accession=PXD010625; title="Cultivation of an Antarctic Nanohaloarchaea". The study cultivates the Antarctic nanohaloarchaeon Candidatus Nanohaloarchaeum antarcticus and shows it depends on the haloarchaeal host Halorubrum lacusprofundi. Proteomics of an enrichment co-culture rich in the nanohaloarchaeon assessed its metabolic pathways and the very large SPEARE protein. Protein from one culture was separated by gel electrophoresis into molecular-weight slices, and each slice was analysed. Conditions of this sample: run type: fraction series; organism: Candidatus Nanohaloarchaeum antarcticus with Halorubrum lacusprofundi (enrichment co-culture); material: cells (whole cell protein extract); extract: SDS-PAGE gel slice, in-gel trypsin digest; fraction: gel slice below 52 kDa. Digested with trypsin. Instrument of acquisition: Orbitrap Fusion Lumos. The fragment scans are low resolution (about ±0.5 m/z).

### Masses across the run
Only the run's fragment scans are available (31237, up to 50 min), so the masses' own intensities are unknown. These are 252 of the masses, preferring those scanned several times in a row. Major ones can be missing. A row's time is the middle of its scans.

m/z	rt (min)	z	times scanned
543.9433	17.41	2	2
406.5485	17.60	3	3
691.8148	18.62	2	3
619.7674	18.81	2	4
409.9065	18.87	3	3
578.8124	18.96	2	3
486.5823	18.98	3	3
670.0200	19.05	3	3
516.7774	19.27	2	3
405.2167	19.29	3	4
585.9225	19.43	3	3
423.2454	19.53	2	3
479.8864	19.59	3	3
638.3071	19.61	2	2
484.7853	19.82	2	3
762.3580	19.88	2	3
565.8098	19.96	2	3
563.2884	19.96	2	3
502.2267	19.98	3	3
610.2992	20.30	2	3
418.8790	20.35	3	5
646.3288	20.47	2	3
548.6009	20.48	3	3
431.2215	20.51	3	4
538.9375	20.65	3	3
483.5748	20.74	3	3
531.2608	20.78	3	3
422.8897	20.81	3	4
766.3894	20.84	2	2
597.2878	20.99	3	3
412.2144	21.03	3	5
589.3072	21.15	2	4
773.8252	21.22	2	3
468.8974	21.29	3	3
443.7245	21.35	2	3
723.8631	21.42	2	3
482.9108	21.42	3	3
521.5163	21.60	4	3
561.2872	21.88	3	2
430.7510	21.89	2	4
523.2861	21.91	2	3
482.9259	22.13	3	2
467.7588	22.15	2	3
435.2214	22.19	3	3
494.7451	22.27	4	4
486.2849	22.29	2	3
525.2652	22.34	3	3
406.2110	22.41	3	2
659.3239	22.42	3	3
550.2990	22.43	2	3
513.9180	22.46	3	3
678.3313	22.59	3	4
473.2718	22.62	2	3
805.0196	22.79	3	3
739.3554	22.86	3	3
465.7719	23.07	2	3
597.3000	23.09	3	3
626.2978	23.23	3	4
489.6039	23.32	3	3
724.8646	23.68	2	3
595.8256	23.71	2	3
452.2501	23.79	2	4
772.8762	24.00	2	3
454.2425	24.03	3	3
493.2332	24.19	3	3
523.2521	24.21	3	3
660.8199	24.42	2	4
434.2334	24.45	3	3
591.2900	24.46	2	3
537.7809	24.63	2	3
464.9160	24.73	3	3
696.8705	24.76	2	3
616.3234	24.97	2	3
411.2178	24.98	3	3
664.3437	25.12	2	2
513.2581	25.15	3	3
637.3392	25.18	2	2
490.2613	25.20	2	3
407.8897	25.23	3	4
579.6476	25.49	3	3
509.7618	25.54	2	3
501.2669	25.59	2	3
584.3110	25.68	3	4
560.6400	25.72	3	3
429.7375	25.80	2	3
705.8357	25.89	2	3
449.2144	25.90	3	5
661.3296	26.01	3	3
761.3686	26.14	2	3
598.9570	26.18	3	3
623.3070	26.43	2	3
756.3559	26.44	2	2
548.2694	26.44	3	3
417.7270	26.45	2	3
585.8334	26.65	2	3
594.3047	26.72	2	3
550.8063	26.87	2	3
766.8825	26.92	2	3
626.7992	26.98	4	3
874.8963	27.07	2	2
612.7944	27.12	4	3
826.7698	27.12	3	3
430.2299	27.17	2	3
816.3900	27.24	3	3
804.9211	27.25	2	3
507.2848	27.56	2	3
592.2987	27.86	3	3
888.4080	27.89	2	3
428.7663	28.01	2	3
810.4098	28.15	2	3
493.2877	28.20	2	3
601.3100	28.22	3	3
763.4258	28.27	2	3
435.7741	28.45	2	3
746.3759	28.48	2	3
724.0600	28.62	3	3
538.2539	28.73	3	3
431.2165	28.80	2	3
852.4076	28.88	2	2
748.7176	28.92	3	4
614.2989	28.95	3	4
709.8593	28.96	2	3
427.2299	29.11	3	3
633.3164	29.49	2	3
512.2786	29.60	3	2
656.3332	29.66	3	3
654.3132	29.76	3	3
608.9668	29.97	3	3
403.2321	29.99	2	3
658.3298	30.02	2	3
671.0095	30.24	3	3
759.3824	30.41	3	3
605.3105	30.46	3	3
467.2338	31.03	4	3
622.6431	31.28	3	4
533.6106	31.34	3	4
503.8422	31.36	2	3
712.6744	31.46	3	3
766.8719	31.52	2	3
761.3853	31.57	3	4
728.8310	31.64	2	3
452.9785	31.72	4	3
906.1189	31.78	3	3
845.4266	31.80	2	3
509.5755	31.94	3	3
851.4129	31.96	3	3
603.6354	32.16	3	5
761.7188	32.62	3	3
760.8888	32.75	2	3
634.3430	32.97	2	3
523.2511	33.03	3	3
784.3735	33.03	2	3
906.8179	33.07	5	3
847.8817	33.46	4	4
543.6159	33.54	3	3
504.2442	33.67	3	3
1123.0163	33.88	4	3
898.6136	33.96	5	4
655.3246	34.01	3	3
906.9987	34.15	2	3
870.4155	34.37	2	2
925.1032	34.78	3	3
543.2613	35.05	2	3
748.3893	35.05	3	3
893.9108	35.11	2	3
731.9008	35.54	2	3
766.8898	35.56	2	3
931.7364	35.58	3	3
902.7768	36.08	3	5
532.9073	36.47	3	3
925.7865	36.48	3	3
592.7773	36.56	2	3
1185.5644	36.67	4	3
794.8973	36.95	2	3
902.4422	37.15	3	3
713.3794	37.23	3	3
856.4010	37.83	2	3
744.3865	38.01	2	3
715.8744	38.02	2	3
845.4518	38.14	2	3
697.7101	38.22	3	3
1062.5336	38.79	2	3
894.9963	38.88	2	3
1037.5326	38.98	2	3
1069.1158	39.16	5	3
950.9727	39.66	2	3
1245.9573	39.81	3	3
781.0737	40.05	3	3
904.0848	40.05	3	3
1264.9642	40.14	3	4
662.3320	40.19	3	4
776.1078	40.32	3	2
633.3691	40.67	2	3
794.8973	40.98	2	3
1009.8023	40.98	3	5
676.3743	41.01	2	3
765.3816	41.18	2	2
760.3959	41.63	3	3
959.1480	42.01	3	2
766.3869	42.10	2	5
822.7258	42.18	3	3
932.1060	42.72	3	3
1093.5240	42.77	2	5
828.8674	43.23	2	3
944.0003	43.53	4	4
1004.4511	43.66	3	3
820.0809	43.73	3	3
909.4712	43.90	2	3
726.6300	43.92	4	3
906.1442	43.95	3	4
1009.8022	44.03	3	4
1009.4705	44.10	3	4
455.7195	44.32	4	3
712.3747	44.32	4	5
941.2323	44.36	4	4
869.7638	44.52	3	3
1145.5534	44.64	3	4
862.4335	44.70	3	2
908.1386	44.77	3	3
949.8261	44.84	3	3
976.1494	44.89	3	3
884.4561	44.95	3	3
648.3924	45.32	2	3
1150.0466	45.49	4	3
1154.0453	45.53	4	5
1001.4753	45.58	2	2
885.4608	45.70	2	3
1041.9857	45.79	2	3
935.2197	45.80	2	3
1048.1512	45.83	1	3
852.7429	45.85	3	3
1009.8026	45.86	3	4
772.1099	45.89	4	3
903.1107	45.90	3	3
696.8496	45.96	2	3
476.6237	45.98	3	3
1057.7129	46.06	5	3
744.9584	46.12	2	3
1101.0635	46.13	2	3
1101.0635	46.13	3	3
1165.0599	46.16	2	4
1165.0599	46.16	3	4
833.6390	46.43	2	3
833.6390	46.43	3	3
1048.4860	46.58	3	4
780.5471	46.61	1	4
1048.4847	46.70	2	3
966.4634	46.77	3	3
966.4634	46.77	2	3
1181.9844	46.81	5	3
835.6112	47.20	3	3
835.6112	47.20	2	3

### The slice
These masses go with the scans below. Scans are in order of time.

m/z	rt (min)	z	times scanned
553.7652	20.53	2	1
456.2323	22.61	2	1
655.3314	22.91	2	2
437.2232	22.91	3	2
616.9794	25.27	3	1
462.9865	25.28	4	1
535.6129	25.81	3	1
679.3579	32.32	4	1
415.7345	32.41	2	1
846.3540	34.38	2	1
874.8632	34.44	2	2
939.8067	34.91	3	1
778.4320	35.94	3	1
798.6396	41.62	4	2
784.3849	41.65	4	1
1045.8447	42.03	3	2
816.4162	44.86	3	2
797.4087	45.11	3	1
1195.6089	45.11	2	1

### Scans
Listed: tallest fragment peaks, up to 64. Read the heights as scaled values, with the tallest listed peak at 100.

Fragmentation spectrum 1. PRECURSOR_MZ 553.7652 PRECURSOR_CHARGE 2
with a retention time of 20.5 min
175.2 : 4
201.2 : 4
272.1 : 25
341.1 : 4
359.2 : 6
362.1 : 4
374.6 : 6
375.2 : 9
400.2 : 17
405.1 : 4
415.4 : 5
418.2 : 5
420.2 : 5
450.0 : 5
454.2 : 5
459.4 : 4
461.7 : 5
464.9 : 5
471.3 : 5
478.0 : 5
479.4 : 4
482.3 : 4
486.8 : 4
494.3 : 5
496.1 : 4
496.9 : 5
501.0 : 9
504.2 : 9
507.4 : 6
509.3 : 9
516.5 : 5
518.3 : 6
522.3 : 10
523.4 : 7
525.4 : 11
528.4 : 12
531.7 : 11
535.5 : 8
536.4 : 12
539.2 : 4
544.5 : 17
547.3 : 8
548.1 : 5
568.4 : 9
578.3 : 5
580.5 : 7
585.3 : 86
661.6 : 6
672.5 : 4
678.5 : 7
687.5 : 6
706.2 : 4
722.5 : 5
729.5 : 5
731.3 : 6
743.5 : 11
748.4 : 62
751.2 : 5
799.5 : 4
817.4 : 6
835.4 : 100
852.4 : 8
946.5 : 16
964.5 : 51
Possible sequences:
1. AAESYGQQPR - 99%
Marked peaks:
m/z 175.2: y(1)
m/z 272.1: b(3) or y(2)
m/z 341.1: b(4)-H2O
m/z 359.2: b(4)
m/z 400.2: y(3)
m/z 494.3: a(5)
m/z 504.2: b(5)-H2O
m/z 509.3: y(9)-H2O²⁺
m/z 522.3: b(5)
m/z 528.4: y(4)
m/z 544.5: precursor-H2O²⁺
m/z 568.4: y(5)-NH3
m/z 585.3: y(5)
m/z 731.3: y(6)-NH3
m/z 748.4: y(6)
m/z 835.4: y(7)
m/z 946.5: y(8)-H2O
m/z 964.5: y(8)

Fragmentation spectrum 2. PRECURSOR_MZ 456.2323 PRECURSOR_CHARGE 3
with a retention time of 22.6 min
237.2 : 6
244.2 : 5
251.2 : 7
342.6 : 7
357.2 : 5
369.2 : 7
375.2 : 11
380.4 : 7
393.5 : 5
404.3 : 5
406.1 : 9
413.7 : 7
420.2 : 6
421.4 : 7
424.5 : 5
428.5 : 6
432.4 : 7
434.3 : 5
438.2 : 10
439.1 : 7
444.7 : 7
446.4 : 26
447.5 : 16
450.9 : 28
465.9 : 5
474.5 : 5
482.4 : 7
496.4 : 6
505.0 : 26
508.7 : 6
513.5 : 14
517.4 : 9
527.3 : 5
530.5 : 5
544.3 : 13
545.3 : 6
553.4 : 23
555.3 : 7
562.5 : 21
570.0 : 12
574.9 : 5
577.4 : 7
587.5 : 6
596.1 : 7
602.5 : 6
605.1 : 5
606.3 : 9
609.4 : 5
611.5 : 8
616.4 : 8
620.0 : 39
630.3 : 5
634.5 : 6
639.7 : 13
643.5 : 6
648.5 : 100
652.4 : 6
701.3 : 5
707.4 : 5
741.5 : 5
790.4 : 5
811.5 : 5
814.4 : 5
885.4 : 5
Possible sequences:
1. AGDDDRALALH[Carbamidomethyl]R - 70%
Marked peaks:
m/z 244.2: b(3)
m/z 375.2: y(9)³⁺
m/z 482.4: y(3)
m/z 505.0: y(8)²⁺
m/z 553.4: y(4)
m/z 562.5: y(9)²⁺
m/z 620.0: y(10)²⁺
m/z 630.3: b(6)
m/z 648.5: y(11)²⁺
m/z 701.3: b(7)
m/z 814.4: b(8)
m/z 885.4: b(9)

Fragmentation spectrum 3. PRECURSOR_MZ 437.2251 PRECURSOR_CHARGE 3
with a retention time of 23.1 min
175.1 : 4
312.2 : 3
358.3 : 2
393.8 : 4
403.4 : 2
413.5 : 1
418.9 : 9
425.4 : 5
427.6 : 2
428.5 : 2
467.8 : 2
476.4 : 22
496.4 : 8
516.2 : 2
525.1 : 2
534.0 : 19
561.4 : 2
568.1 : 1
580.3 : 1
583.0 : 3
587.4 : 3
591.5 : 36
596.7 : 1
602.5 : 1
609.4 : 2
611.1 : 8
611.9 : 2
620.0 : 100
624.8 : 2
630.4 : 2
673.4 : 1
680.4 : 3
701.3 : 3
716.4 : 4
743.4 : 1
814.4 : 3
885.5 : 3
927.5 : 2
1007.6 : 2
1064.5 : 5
Possible sequences:
1. AGDDDRALALHR - 99%
Marked peaks:
m/z 175.1: y(1)
m/z 312.2: y(2)
m/z 418.9: y(7)²⁺
m/z 425.4: y(3)
m/z 476.4: y(8)²⁺
m/z 496.4: y(4)
m/z 534.0: y(9)²⁺
m/z 591.5: y(10)²⁺
m/z 609.4: y(5)
m/z 620.0: y(11)²⁺
m/z 630.4: b(6)
m/z 680.4: y(6)
m/z 701.3: b(7)
m/z 814.4: b(8)
m/z 885.5: b(9)

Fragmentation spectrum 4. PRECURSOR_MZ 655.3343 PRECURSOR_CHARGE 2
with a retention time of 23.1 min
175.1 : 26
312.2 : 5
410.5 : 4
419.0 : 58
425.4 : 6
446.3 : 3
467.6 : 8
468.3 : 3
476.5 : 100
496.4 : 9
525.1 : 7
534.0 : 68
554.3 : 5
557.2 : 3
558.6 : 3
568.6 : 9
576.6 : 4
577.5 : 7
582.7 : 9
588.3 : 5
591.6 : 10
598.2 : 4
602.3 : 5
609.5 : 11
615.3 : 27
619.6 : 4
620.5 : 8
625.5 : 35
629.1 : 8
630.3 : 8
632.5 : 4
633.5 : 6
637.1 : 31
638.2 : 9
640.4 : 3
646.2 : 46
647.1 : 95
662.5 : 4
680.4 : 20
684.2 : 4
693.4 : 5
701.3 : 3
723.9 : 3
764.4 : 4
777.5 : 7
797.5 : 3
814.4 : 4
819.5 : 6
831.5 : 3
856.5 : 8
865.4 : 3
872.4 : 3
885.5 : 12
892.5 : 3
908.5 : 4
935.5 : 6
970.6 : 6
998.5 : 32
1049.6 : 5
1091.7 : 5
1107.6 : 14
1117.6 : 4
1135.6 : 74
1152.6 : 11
Same neutral mass as scan 3, in a different charge state and at about the same time. Recurring here: that scan's y(3), y(4), y(5), y(6), y(7)²⁺, y(8)²⁺, y(9)²⁺ and y(10)²⁺.
Possible sequences:
1. AGDDDRALALHR - 99%
Marked peaks:
m/z 175.1: y(1)
m/z 312.2: y(2)
m/z 419.0: y(7)²⁺
m/z 425.4: y(3)
m/z 476.5: y(8)²⁺
m/z 496.4: y(4)
m/z 534.0: y(9)²⁺
m/z 568.6: b(11)²⁺
m/z 591.6: y(10)²⁺
m/z 602.3: a(6)
m/z 609.5: y(5)
m/z 630.3: b(6)
m/z 646.2: precursor-H2O²⁺
m/z 662.5: y(6)-H2O
m/z 680.4: y(6)
m/z 701.3: b(7)
m/z 797.5: b(8)-NH3
m/z 814.4: b(8)
m/z 819.5: y(7)-NH3
m/z 885.5: b(9)
m/z 970.6: a(10)
m/z 998.5: b(10)
m/z 1049.6: y(9)-NH3
m/z 1107.6: a(11)
m/z 1117.6: b(11)-H2O
m/z 1135.6: b(11)

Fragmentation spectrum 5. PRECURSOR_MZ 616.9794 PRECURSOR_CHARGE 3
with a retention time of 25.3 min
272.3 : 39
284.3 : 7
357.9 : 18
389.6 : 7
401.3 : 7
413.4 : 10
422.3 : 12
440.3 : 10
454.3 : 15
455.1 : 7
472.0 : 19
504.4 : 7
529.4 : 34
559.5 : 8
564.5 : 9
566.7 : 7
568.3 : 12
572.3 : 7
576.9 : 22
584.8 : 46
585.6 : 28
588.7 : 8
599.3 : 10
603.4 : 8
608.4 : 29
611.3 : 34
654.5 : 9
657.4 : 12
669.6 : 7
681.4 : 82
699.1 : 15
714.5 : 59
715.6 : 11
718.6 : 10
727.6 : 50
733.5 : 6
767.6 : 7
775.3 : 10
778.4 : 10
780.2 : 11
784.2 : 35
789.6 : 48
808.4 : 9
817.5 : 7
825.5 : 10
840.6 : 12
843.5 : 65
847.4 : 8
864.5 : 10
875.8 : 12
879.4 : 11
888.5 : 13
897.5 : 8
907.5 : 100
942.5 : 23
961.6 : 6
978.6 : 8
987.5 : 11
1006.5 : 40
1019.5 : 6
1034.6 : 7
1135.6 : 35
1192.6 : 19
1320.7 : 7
Possible sequences:
1. VFRYDPEVEGKQEPR - 99%
Marked peaks:
m/z 272.3: y(2)
m/z 357.9: y(6)²⁺ or y(9)³⁺
m/z 401.3: y(3)
m/z 413.4: y(7)-H2O²⁺
m/z 422.3: y(7)²⁺
m/z 454.3: b(7)²⁺
m/z 472.0: y(8)²⁺
m/z 529.4: y(4)
m/z 568.3: b(9)²⁺
m/z 584.8: y(10)²⁺
m/z 611.3: precursor-H2O³⁺
m/z 657.4: y(5)
m/z 681.4: b(5)
m/z 714.5: y(6)
m/z 715.6: y(6) 13C
m/z 778.4: b(6)
m/z 789.6: b(13)²⁺
m/z 825.5: y(7)-H2O
m/z 843.5: y(7)
m/z 875.8: y(14)²⁺
m/z 907.5: b(7)
m/z 942.5: y(8)
m/z 1006.5: b(8)
m/z 1135.6: b(9)
m/z 1192.6: b(10)
m/z 1320.7: b(11)

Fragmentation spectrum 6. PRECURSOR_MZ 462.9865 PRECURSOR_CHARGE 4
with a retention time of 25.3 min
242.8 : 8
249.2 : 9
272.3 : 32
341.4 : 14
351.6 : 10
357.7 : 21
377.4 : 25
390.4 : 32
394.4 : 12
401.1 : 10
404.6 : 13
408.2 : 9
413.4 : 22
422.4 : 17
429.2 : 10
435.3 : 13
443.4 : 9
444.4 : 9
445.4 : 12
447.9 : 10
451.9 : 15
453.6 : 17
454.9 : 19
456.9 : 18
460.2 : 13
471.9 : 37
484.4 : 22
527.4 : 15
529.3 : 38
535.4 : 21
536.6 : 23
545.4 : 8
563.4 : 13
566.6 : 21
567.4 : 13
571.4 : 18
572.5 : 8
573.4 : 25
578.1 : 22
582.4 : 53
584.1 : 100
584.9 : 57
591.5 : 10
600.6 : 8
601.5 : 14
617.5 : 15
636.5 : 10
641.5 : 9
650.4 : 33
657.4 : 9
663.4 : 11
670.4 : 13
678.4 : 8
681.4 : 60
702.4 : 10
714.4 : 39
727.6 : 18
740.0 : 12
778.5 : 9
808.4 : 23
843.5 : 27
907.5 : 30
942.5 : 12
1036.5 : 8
Same neutral mass as scan 5, at another charge and at about the same time. Recurring here: scan 5's y(3), y(4), y(5), y(6), y(7), y(7)²⁺, y(8) and y(8)²⁺.
Possible sequences:
1. VFRYDPEVEGKQEPR - 99%
Marked peaks:
m/z 272.3: y(2)
m/z 341.4: b(5)²⁺
m/z 401.1: y(3)
m/z 422.4: y(7)²⁺
m/z 445.4: b(7)-H2O²⁺
m/z 471.9: y(8)²⁺
m/z 529.3: y(4)
m/z 536.6: y(9)²⁺
m/z 584.1: y(14)³⁺
m/z 657.4: y(5)
m/z 663.4: b(5)-H2O
m/z 681.4: b(5)
m/z 714.4: y(6)
m/z 778.5: b(6)
m/z 843.5: y(7)
m/z 907.5: b(7)
m/z 942.5: y(8)

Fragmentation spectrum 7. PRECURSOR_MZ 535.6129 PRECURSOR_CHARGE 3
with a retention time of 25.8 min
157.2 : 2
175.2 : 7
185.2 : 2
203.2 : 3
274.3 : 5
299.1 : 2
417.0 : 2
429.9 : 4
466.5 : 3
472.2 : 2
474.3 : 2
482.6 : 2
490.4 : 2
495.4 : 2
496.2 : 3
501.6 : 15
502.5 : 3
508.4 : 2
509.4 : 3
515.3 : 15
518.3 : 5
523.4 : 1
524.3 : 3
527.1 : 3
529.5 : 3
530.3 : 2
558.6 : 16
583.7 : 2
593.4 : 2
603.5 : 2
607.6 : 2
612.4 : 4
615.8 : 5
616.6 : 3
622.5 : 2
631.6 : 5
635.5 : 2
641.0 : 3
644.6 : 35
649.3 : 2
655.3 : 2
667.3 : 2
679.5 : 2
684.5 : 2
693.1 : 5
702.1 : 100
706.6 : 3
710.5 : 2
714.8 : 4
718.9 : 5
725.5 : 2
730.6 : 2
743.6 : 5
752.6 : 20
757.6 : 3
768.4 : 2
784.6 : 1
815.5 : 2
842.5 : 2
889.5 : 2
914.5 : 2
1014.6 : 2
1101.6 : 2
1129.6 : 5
Possible sequences:
1. TTDGDLAVTTRAEVR - 99%
Marked peaks:
m/z 203.2: b(2)
m/z 274.3: y(2)
m/z 466.5: y(8)²⁺
m/z 501.6: y(9)²⁺
m/z 558.6: y(10)²⁺
m/z 603.5: b(6)
m/z 612.4: y(5)-H2O
m/z 615.8: y(11)²⁺
m/z 644.6: y(12)²⁺
m/z 693.1: y(13)-H2O²⁺
m/z 702.1: y(13)²⁺
m/z 743.6: y(14)-H2O²⁺
m/z 752.6: y(14)²⁺
m/z 815.5: y(7)-NH3

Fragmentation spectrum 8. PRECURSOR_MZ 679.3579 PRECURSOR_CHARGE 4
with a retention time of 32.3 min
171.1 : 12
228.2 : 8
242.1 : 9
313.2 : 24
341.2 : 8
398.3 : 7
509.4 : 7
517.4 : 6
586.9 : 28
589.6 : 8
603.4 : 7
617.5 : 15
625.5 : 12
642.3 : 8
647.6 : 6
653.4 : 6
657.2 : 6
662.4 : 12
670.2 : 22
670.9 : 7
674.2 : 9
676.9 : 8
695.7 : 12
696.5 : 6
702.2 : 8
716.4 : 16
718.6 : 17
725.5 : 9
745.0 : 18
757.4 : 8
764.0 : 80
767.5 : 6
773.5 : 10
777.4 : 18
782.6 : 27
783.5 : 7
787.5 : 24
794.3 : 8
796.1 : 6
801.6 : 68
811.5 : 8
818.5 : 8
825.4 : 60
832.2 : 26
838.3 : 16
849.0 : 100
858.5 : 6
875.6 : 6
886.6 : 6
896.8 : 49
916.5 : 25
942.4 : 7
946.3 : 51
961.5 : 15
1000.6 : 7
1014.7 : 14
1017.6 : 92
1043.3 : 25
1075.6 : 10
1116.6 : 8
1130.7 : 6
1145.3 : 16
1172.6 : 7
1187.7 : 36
Possible sequences:
1. GLAALGFGHVEVGGVTAEQQPGNPRPR - 99%
Marked peaks:
m/z 171.1: b(2)
m/z 242.1: b(3)
m/z 313.2: b(4)
m/z 398.3: a(5)
m/z 676.9: y(19)³⁺
m/z 695.7: y(20)³⁺
m/z 696.5: y(6)
m/z 716.4: y(13)-H2O²⁺
m/z 725.5: y(13)²⁺
m/z 745.0: y(21)³⁺ or y(14)-H2O²⁺
m/z 764.0: y(22)³⁺
m/z 773.5: y(15)-H2O²⁺
m/z 782.6: y(15)²⁺
m/z 801.6: y(23)³⁺
m/z 825.4: y(24)³⁺
m/z 832.2: y(16)²⁺
m/z 849.0: y(25)³⁺
m/z 886.6: y(26)³⁺
m/z 896.8: y(17)²⁺
m/z 946.3: y(18)²⁺
m/z 961.5: b(20)²⁺
m/z 1014.7: y(19)²⁺
m/z 1043.3: y(20)²⁺
m/z 1116.6: y(21)²⁺
m/z 1145.3: y(22)²⁺

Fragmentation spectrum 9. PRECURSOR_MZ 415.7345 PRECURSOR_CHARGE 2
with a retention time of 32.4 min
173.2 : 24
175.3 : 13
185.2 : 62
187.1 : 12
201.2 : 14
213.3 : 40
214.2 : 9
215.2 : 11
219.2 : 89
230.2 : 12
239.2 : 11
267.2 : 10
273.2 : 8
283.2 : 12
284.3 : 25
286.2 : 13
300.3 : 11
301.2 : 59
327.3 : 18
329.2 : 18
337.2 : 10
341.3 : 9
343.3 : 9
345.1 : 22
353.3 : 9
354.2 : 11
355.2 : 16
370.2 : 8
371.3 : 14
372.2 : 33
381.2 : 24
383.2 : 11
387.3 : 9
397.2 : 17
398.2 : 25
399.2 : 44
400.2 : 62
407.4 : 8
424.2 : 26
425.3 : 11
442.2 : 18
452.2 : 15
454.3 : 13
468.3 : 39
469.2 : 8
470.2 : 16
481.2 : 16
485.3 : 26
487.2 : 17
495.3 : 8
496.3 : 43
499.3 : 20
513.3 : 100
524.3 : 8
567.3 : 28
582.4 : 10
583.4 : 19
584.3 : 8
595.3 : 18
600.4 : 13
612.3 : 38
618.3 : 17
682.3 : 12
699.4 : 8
Possible sequences:
1. LVADNVSL - 99%
Marked peaks:
m/z 185.2: a(2)
m/z 201.2: y(2)-H2O
m/z 213.3: b(2)
m/z 219.2: y(2)
m/z 284.3: b(3)
m/z 300.3: y(3)-H2O
m/z 381.2: b(4)-H2O
m/z 399.2: b(4)
m/z 495.3: b(5)-H2O
m/z 496.3: b(5)-NH3
m/z 513.3: b(5)
m/z 600.4: y(6)-H2O
m/z 612.3: b(6)
m/z 618.3: y(6)
m/z 699.4: b(7)

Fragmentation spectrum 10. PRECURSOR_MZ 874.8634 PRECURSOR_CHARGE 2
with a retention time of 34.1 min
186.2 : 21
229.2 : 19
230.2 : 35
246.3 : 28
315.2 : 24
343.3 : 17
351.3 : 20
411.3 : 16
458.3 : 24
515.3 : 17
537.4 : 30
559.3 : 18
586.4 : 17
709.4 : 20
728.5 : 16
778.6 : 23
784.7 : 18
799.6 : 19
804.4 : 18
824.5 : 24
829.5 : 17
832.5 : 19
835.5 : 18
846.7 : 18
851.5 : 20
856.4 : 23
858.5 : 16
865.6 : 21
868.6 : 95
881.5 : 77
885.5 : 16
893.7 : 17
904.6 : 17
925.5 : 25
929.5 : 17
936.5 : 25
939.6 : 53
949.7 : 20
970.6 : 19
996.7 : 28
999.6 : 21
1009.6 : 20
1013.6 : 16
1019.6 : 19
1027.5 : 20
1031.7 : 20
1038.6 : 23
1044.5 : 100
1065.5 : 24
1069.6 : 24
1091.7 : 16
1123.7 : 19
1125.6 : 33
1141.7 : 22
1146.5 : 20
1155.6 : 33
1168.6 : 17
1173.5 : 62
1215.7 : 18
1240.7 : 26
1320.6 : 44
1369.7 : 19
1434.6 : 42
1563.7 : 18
Possible sequences:
1. NAENFEYGDD[Carbamidomethyl]WGFK - 70%
2. NAENFEYGD[Carbamidomethyl]DWGFK - 5%
Marked peaks (top candidate):
m/z 186.2: b(2)
m/z 315.2: b(3)
m/z 351.3: y(3)
m/z 411.3: b(4)-H2O
m/z 537.4: y(4)
m/z 559.3: b(5)-NH3
m/z 709.4: y(5)
m/z 824.5: y(6)
m/z 851.5: b(7)-NH3
m/z 868.6: b(7)
m/z 881.5: y(7)
m/z 925.5: b(8)
m/z 1027.5: y(8)-NH3
m/z 1044.5: y(8)
m/z 1173.5: y(9)
m/z 1320.6: y(10)
m/z 1434.6: y(11)
m/z 1563.7: y(12)

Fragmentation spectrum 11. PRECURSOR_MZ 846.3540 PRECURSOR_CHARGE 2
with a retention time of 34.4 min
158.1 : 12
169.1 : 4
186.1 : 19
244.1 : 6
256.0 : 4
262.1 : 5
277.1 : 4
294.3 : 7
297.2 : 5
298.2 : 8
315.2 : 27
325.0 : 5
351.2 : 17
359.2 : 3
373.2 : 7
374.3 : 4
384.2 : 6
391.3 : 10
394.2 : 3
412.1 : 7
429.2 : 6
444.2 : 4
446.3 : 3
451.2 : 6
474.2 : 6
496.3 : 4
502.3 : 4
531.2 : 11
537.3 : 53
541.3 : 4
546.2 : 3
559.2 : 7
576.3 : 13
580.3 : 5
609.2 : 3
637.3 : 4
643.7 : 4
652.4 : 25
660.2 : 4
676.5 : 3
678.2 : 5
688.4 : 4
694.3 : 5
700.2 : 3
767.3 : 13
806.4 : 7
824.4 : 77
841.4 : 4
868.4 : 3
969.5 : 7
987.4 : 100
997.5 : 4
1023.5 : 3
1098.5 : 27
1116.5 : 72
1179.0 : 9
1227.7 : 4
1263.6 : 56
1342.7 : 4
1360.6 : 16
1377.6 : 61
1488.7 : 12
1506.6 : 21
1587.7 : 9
Possible sequences:
1. NAENFEYGDDWGFK - 99%
Marked peaks:
m/z 158.1: a(2)
m/z 169.1: b(2)-NH3
m/z 186.1: b(2)
m/z 277.1: y(2)-NH3
m/z 294.3: y(2)
m/z 297.2: b(3)-H2O
m/z 298.2: b(3)-NH3
m/z 315.2: b(3)
m/z 351.2: y(3)
m/z 412.1: b(4)-NH3
m/z 429.2: b(4)
m/z 537.3: y(4)
m/z 559.2: b(5)-NH3
m/z 576.3: b(5)
m/z 652.4: y(5)
m/z 688.4: b(6)-NH3
m/z 767.3: y(6)
m/z 806.4: y(7)-H2O
m/z 824.4: y(7)
m/z 868.4: b(7)
m/z 969.5: y(8)-H2O
m/z 987.4: y(8)
m/z 1023.5: b(9)-NH3
m/z 1098.5: y(9)-H2O
m/z 1116.5: y(9)
m/z 1263.6: y(10)
m/z 1360.6: y(11)-NH3
m/z 1377.6: y(11)
m/z 1488.7: y(12)-H2O
m/z 1506.6: y(12)

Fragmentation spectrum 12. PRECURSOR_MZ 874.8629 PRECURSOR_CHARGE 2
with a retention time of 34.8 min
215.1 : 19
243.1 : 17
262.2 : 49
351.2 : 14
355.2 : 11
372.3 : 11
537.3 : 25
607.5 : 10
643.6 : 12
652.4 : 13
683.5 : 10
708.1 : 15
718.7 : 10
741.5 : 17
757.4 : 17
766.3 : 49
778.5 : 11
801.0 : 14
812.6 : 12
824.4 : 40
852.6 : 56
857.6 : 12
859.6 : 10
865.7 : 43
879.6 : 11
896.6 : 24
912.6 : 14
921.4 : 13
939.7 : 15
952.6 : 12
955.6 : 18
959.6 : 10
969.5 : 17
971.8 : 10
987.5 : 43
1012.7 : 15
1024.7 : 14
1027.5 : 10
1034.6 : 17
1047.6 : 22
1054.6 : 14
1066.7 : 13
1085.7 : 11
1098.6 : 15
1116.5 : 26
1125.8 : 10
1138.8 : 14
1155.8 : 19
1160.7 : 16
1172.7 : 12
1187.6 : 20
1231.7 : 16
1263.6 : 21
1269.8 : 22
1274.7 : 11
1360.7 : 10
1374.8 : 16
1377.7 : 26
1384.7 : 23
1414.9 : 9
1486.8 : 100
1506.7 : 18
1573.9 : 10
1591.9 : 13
Relative to scan 11, this peptide measures about 57.02 Da heavier. Shared peaks include that scan's y(4), y(5), y(7), y(8), y(9), y(10), y(11) and y(12). Shifted by that mass: scan 11's b(2) to 243.1, b(3) to 372.3.
Possible sequences:
1. [Carbamidomethyl]-NAENFEYGDDWGFK - 65%
Marked peaks:
m/z 215.1: a(2)
m/z 243.1: b(2)
m/z 351.2: y(3)
m/z 355.2: b(3)-NH3
m/z 372.3: b(3)
m/z 537.3: y(4)
m/z 652.4: y(5)
m/z 824.4: y(7)
m/z 865.7: precursor-H2O²⁺
m/z 987.5: y(8)
m/z 1116.5: y(9)
m/z 1263.6: y(10)
m/z 1377.7: y(11)
m/z 1506.7: y(12)

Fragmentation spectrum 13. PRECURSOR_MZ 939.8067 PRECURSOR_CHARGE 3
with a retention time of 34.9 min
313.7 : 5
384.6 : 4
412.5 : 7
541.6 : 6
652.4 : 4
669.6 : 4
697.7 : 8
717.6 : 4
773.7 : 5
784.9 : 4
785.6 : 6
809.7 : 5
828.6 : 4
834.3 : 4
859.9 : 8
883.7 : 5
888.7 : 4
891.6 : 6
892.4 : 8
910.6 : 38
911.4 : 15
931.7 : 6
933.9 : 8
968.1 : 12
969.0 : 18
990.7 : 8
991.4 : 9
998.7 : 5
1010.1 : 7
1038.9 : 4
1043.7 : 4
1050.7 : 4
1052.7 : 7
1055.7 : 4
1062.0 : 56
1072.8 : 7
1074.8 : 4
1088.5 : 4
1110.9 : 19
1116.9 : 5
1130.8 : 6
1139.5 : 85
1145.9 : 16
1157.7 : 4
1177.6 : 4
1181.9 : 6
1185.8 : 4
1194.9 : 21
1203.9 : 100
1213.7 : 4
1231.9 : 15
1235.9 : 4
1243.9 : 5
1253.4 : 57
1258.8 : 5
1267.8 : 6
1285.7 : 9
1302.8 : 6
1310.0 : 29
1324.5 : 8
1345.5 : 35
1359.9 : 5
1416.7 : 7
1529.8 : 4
Possible sequences:
1. KALVEGVWDTTALMGANEEAVRETAR - 90%
Marked peaks:
m/z 697.7: b(7)
m/z 717.6: y(13)²⁺
m/z 809.7: y(15)²⁺
m/z 859.9: y(16)²⁺
m/z 883.7: b(8)
m/z 910.6: y(17)²⁺
m/z 933.9: precursor-H2O³⁺
m/z 968.1: y(18)²⁺
m/z 1110.9: y(20)²⁺
m/z 1139.5: y(21)²⁺
m/z 1194.9: y(22)-H2O²⁺ or y(22)-NH3²⁺
m/z 1203.9: y(22)²⁺
m/z 1253.4: y(23)²⁺
m/z 1285.7: y(12)-NH3
m/z 1302.8: y(12)
m/z 1310.0: y(24)²⁺
m/z 1345.5: y(25)²⁺
m/z 1529.8: y(14)-NH3

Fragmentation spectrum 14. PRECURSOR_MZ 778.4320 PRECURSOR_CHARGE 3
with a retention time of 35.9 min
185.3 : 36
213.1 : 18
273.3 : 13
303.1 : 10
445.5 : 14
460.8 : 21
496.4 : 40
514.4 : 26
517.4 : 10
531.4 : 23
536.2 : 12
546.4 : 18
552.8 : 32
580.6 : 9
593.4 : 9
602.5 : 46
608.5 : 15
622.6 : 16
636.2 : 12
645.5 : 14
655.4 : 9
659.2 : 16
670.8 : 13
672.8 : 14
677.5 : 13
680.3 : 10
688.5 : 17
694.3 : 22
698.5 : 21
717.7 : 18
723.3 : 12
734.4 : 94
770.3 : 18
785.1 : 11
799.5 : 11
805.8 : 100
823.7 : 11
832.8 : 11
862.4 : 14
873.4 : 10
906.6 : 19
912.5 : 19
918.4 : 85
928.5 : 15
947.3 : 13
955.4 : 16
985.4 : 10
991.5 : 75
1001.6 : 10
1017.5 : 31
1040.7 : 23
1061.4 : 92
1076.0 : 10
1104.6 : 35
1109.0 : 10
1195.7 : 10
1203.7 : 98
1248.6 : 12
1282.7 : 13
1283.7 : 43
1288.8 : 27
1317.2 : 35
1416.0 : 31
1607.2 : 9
Possible sequences:
1. VLPDIRPDEPAIVIAGYPNVGK - 99%
Marked peaks:
m/z 185.3: a(2)
m/z 213.1: b(2)
m/z 303.1: y(3)
m/z 496.4: y(5)-H2O
m/z 514.4: y(5)
m/z 602.5: b(11)²⁺
m/z 659.2: b(12)²⁺
m/z 677.5: y(6)
m/z 734.4: y(7)
m/z 805.8: y(8)
m/z 906.6: b(8)
m/z 918.4: y(9)
m/z 955.4: y(18)²⁺
m/z 1017.5: y(10)
m/z 1061.4: y(20)²⁺
m/z 1203.7: b(11)
m/z 1416.0: b(13)

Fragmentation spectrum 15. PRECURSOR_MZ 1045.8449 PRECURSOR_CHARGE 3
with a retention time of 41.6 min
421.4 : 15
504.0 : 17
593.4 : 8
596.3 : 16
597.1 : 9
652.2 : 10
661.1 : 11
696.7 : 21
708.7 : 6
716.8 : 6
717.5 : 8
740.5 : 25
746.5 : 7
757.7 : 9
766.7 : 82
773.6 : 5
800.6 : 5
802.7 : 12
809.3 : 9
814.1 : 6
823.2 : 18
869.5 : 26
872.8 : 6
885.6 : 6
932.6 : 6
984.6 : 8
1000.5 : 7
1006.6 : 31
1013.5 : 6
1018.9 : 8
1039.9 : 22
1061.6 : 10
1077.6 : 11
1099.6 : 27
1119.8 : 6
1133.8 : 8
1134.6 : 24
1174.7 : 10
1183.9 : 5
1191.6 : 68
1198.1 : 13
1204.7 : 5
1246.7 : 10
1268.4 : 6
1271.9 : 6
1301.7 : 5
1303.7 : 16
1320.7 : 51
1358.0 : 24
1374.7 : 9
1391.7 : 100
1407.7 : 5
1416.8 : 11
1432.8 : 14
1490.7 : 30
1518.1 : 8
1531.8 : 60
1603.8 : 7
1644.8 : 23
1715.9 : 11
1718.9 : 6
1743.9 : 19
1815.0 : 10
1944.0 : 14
Possible sequences:
1. VGGGSLEERVDFGLDLVAEGGAHEFGDVFR picked at isotope +1 - 99%
Marked peaks:
m/z 421.4: y(3)
m/z 504.0: y(8)²⁺
m/z 593.4: y(5)
m/z 596.3: y(11)²⁺
m/z 661.1: y(12)²⁺
m/z 696.7: y(13)²⁺
m/z 740.5: y(6)
m/z 757.7: b(15)-H2O²⁺
m/z 766.7: b(15)²⁺
m/z 802.7: y(15)²⁺
m/z 814.1: b(16)-H2O²⁺
m/z 823.2: b(16)²⁺
m/z 869.5: y(7)
m/z 872.8: b(17)²⁺
m/z 885.6: b(9)
m/z 984.6: b(10)
m/z 1006.6: y(8)
m/z 1018.9: y(19)²⁺
m/z 1039.9: precursor-H2O³⁺
m/z 1077.6: y(9)
m/z 1099.6: b(11)
m/z 1133.8: b(23)²⁺
m/z 1134.6: y(10)
m/z 1191.6: y(11)
m/z 1198.1: b(24)²⁺
m/z 1246.7: b(12)
m/z 1268.4: y(23)²⁺
m/z 1271.9: b(25)²⁺
m/z 1303.7: b(13)
m/z 1320.7: y(12)
m/z 1358.0: b(27)²⁺
m/z 1374.7: y(13)-NH3
m/z 1391.7: y(13)
m/z 1416.8: b(14)
m/z 1432.8: y(26)²⁺
m/z 1490.7: y(14)
m/z 1518.1: y(29)²⁺
m/z 1531.8: b(15)
m/z 1603.8: y(15)
m/z 1644.8: b(16)
m/z 1718.9: y(16)
m/z 1743.9: b(17)
m/z 1815.0: b(18)
m/z 1944.0: b(19)

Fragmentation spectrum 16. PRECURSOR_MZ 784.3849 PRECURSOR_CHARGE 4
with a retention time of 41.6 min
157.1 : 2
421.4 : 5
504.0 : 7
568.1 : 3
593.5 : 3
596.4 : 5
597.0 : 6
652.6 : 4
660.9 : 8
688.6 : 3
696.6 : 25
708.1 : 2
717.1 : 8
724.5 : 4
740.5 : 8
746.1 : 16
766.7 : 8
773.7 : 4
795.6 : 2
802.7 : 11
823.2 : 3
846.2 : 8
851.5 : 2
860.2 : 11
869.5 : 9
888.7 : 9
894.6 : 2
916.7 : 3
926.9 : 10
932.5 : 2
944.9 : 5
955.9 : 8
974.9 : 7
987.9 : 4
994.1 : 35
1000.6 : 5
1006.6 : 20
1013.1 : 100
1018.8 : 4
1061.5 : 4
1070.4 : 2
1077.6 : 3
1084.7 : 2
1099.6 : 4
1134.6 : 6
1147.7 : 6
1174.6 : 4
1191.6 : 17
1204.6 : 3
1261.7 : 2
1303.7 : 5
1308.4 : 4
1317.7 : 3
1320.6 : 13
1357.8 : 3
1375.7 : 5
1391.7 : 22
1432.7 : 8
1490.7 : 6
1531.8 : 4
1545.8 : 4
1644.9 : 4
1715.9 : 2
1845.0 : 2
Possible sequences:
1. VGGGSLEERVDFGLDLVAEGGAHEFGDVFR - 99%
Marked peaks:
m/z 421.4: y(3)
m/z 504.0: y(8)²⁺
m/z 593.5: y(5)
m/z 596.4: y(11)²⁺
m/z 652.6: b(13)²⁺
m/z 660.9: y(12)²⁺
m/z 696.6: y(13)²⁺
m/z 740.5: y(6)
m/z 746.1: y(14)²⁺
m/z 766.7: b(15)²⁺
m/z 802.7: y(15)²⁺
m/z 823.2: b(16)²⁺
m/z 846.2: y(23)³⁺
m/z 851.5: y(7)-H2O
m/z 860.2: y(16)²⁺
m/z 869.5: y(7)
m/z 916.7: y(17)²⁺
m/z 926.9: y(25)³⁺
m/z 955.9: y(26)³⁺
m/z 1006.6: y(8)
m/z 1018.8: y(19)²⁺
m/z 1077.6: y(9)
m/z 1099.6: b(11)
m/z 1134.6: y(10)
m/z 1174.6: y(11)-NH3
m/z 1191.6: y(11)
m/z 1303.7: b(13)
m/z 1320.6: y(12)
m/z 1357.8: b(27)²⁺
m/z 1391.7: y(13)
m/z 1432.7: y(26)²⁺
m/z 1490.7: y(14)
m/z 1531.8: b(15)
m/z 1644.9: b(16)

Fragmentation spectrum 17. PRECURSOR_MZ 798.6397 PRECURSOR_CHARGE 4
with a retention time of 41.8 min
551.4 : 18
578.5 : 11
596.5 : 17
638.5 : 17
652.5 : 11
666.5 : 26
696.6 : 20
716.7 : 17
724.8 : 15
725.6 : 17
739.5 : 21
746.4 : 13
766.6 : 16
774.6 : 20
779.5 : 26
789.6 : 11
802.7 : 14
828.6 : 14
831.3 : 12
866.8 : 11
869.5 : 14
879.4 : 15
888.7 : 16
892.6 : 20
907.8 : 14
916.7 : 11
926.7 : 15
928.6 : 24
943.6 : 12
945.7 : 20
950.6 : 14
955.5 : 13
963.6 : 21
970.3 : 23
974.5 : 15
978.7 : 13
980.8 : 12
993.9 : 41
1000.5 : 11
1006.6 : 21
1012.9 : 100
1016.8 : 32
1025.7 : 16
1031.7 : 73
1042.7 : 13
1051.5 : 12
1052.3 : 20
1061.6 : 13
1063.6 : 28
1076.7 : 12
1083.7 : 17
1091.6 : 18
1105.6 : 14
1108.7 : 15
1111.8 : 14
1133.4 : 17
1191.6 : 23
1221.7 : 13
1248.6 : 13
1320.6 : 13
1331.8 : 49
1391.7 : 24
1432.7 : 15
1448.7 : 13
Possible sequences:
1. VGGGSLEERVDFGLDLVAEGGAH[Carbamidomethyl]EFGDVFR - 20%
2. VGGGSLEERVDFGLDLVAE[Carbamidomethyl]GGAHEFGDVFR - 15%
3. VGGGSLEERVDFGLDLVAEGGAHEFGD[Carbamidomethyl]VFR - 10%
4. VGGGSLEERVDFGLDLVAEGGAHE[Carbamidomethyl]FGDVFR - 5%
Marked peaks (top candidate):
m/z 596.5: y(10)²⁺
m/z 652.5: b(13)²⁺
m/z 766.6: b(15)²⁺
m/z 831.3: y(15)²⁺
m/z 869.5: y(7)
m/z 888.7: y(16)²⁺
m/z 907.8: b(18)²⁺ or y(24)³⁺
m/z 993.9: y(27)³⁺
m/z 1012.9: y(28)³⁺
m/z 1031.7: y(29)³⁺
m/z 1063.6: y(8)
m/z 1191.6: y(10)
m/z 1248.6: y(11)
m/z 1448.7: y(13)

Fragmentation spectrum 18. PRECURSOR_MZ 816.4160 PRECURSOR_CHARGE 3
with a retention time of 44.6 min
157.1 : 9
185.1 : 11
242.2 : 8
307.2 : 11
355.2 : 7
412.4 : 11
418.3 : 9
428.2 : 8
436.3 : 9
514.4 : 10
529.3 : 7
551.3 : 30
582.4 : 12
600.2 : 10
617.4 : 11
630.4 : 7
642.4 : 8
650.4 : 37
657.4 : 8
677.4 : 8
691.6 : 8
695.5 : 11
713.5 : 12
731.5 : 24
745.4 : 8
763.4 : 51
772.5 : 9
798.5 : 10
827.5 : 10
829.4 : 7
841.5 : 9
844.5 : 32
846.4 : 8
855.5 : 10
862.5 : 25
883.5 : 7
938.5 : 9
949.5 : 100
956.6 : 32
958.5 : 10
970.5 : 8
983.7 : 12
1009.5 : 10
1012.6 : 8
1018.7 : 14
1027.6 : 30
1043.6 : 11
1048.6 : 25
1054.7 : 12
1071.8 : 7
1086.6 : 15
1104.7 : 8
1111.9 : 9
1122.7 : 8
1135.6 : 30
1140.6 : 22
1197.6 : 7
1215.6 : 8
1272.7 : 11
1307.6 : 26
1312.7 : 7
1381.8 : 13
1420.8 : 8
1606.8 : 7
Possible sequences:
1. AIVGASTLQDALD[Carbamidomethyl]SVSVLVDEC[Carbamidomethyl]K - 90%
Marked peaks:
m/z 157.1: a(2)
m/z 185.1: b(2)
m/z 307.2: y(2)
m/z 412.4: b(5)
m/z 418.3: y(3)-H2O
m/z 436.3: y(3)
m/z 514.4: b(11)²⁺
m/z 551.3: y(4)
m/z 582.4: b(7)-H2O
m/z 600.2: b(7)
m/z 650.4: y(5)
m/z 691.6: b(14)-H2O²⁺
m/z 695.5: b(8)-H2O
m/z 713.5: b(8)
m/z 745.4: y(6)-H2O
m/z 763.4: y(6)
m/z 841.5: b(9)
m/z 844.5: y(7)-H2O
m/z 862.5: y(7)
m/z 938.5: b(10)-H2O
m/z 949.5: y(8)
m/z 956.6: b(10)
m/z 1009.5: y(18)-H2O²⁺ or b(11)-H2O
m/z 1018.7: y(18)²⁺
m/z 1027.6: b(11)
m/z 1048.6: y(9)
m/z 1122.7: b(12)-H2O
m/z 1135.6: y(10)
m/z 1140.6: b(12)
m/z 1307.6: y(11)
m/z 1312.7: b(13)
m/z 1381.8: b(14)-H2O
m/z 1420.8: y(12)
m/z 1606.8: y(14)

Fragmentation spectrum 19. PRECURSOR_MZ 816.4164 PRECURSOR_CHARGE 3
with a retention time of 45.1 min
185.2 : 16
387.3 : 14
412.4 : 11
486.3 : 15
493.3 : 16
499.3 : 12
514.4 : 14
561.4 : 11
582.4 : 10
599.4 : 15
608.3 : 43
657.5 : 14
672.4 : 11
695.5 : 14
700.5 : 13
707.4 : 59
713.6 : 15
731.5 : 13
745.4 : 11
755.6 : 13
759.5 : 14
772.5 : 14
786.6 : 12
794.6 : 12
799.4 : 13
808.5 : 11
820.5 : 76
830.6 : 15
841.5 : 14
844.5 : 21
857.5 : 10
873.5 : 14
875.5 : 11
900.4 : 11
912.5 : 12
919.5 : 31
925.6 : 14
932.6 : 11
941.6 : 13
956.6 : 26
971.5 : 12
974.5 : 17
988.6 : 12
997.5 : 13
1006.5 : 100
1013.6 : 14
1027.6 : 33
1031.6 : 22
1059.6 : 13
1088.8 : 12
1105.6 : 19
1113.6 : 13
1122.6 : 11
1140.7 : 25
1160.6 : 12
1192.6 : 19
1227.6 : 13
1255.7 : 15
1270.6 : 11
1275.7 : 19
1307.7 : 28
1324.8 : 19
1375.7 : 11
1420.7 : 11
Same precursor as scan 18 and at about the same time. A modification may sit on another residue here, which would move the fragments between the two sites. Shared peaks include scan 18's b(8), b(9), b(10), b(11), b(11)²⁺, b(12), y(11) and y(12).
Possible sequences:
1. AIVGASTLQDALDSVSVLVDE[Carbamidomethyl]C[Carbamidomethyl]K - 65%
2. AIVGASTLQDALDSVSVLVD[Carbamidomethyl]EC[Carbamidomethyl]K - 5%
Marked peaks (top candidate):
m/z 185.2: b(2)
m/z 412.4: b(5)
m/z 493.3: y(3)
m/z 499.3: b(6)
m/z 514.4: b(11)²⁺
m/z 582.4: b(7)-H2O
m/z 608.3: y(4)
m/z 695.5: b(8)-H2O
m/z 707.4: y(5)
m/z 713.6: b(8)
m/z 820.5: y(6)
m/z 841.5: b(9)
m/z 919.5: y(7)
m/z 956.6: b(10)
m/z 1006.5: y(8)
m/z 1027.6: b(11)
m/z 1105.6: y(9)
m/z 1122.6: b(12)-H2O
m/z 1140.7: b(12)
m/z 1192.6: y(10)
m/z 1255.7: b(13)
m/z 1307.7: y(11)
m/z 1324.8: b(14)-H2O
m/z 1420.7: y(12)

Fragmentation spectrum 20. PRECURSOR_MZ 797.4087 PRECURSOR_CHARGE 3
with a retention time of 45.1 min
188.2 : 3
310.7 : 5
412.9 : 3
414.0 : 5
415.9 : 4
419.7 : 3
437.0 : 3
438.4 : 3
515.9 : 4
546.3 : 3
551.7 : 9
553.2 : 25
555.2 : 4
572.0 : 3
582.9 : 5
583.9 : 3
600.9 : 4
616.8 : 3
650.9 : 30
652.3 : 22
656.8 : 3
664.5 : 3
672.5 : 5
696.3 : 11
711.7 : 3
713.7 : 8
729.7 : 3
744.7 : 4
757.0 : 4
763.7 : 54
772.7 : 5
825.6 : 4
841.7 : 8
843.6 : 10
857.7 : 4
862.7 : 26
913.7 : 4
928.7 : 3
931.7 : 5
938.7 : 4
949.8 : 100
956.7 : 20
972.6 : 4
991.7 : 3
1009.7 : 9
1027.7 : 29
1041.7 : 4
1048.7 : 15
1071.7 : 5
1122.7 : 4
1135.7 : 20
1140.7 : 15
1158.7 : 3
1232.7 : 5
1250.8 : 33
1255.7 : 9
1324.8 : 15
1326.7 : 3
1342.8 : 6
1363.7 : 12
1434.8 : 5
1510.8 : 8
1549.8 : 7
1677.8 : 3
Compared with scan 18, this peptide measures about 57.02 Da lighter. Shared peaks include that scan's b(10), b(11), b(12), y(6), y(7), y(8), y(9) and y(10). Moved by the same mass: that scan's b(13) to 1255.7, y(11) to 1250.8, y(12) to 1363.7, y(14) to 1549.8.
Possible sequences:
1. AIVGASTLQDALDSVSVLVDEC[Carbamidomethyl]K - 90%
Marked peaks:
m/z 713.7: b(8)
m/z 763.7: y(6)
m/z 841.7: b(9)
m/z 862.7: y(7)
m/z 928.7: a(10)
m/z 931.7: y(8)-H2O
m/z 938.7: b(10)-H2O
m/z 949.8: y(8)
m/z 956.7: b(10)
m/z 1009.7: b(11)-H2O
m/z 1027.7: b(11)
m/z 1048.7: y(9)
m/z 1135.7: y(10)
m/z 1140.7: b(12)
m/z 1232.7: y(11)-H2O
m/z 1250.8: y(11)
m/z 1255.7: b(13)
m/z 1324.8: b(14)-H2O
m/z 1342.8: b(14)
m/z 1363.7: y(12)
m/z 1434.8: y(13)
m/z 1549.8: y(14)
m/z 1677.8: y(15)

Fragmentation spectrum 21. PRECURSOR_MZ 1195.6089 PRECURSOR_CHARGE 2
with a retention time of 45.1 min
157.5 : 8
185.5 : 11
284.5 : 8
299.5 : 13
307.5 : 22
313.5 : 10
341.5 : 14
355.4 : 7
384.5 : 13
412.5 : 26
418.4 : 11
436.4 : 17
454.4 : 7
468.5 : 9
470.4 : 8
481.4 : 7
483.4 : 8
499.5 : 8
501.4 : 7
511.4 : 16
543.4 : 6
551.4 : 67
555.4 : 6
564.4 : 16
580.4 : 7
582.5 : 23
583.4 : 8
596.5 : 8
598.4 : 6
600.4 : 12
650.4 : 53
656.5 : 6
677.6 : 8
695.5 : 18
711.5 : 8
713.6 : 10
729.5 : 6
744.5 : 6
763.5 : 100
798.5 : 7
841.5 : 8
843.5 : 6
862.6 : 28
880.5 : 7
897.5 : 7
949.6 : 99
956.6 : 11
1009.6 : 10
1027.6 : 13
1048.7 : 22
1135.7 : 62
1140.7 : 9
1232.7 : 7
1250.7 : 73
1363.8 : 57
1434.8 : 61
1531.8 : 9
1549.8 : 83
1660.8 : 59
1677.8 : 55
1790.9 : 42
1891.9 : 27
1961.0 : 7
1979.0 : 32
The same neutral mass as scan 20, in a different charge state and at about the same time. The peaks in common include scan 20's y(8), y(9), y(10), y(11), y(12), y(13), y(14) and y(15).
Possible sequences:
1. AIVGASTLQDALDSVSVLVDEC[Carbamidomethyl]K - 99%
Marked peaks:
m/z 185.5: b(2)
m/z 284.5: b(3)
m/z 307.5: y(2)
m/z 313.5: a(4)
m/z 341.5: b(4)
m/z 384.5: a(5)
m/z 412.5: b(5)
m/z 418.4: y(3)-H2O
m/z 436.4: y(3)
m/z 481.4: b(6)-H2O
m/z 499.5: b(6)
m/z 551.4: y(4)
m/z 582.5: b(7)-H2O
m/z 583.4: b(7)-H2O 13C
m/z 600.4: b(7)
m/z 650.4: y(5)
m/z 695.5: b(8)-H2O
m/z 713.6: b(8)
m/z 763.5: y(6)
m/z 841.5: b(9)
m/z 862.6: y(7)
m/z 949.6: y(8)
m/z 956.6: b(10)
m/z 1009.6: b(11)-H2O
m/z 1027.6: b(11)
m/z 1048.7: y(9)
m/z 1135.7: y(10)
m/z 1140.7: b(12)
m/z 1232.7: y(11)-H2O
m/z 1250.7: y(11)
m/z 1363.8: y(12)
m/z 1434.8: y(13)
m/z 1531.8: y(14)-H2O
m/z 1549.8: y(14)
m/z 1660.8: y(15)-NH3
m/z 1677.8: y(15)
m/z 1790.9: y(16)
m/z 1891.9: y(17)
m/z 1961.0: y(18)-H2O
m/z 1979.0: y(18)

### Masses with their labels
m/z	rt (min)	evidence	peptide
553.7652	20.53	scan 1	AAESYGQQPR
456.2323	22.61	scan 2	AGDDDRALALH[Carbamidomethyl]R (uncertain)
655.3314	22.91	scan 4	AGDDDRALALHR
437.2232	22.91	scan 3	AGDDDRALALHR
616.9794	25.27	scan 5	VFRYDPEVEGKQEPR
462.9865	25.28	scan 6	VFRYDPEVEGKQEPR
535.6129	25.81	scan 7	TTDGDLAVTTRAEVR
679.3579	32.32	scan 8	GLAALGFGHVEVGGVTAEQQPGNPRPR
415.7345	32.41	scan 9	LVADNVSL
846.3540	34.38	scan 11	NAENFEYGDDWGFK
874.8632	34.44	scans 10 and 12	NAENFEYGDD[Carbamidomethyl]WGFK (uncertain)
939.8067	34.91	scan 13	KALVEGVWDTTALMGANEEAVRETAR
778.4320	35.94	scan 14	VLPDIRPDEPAIVIAGYPNVGK
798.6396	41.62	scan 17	VGGGSLEERVDFGLDLVAEGGAH[Carbamidomethyl]EFGDVFR (only a guess)
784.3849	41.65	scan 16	VGGGSLEERVDFGLDLVAEGGAHEFGDVFR
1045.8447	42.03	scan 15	VGGGSLEERVDFGLDLVAEGGAHEFGDVFR picked at isotope +1
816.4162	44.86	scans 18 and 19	AIVGASTLQDALD[Carbamidomethyl]SVSVLVDEC[Carbamidomethyl]K
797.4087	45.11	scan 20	AIVGASTLQDALDSVSVLVDEC[Carbamidomethyl]K
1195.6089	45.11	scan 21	AIVGASTLQDALDSVSVLVDEC[Carbamidomethyl]K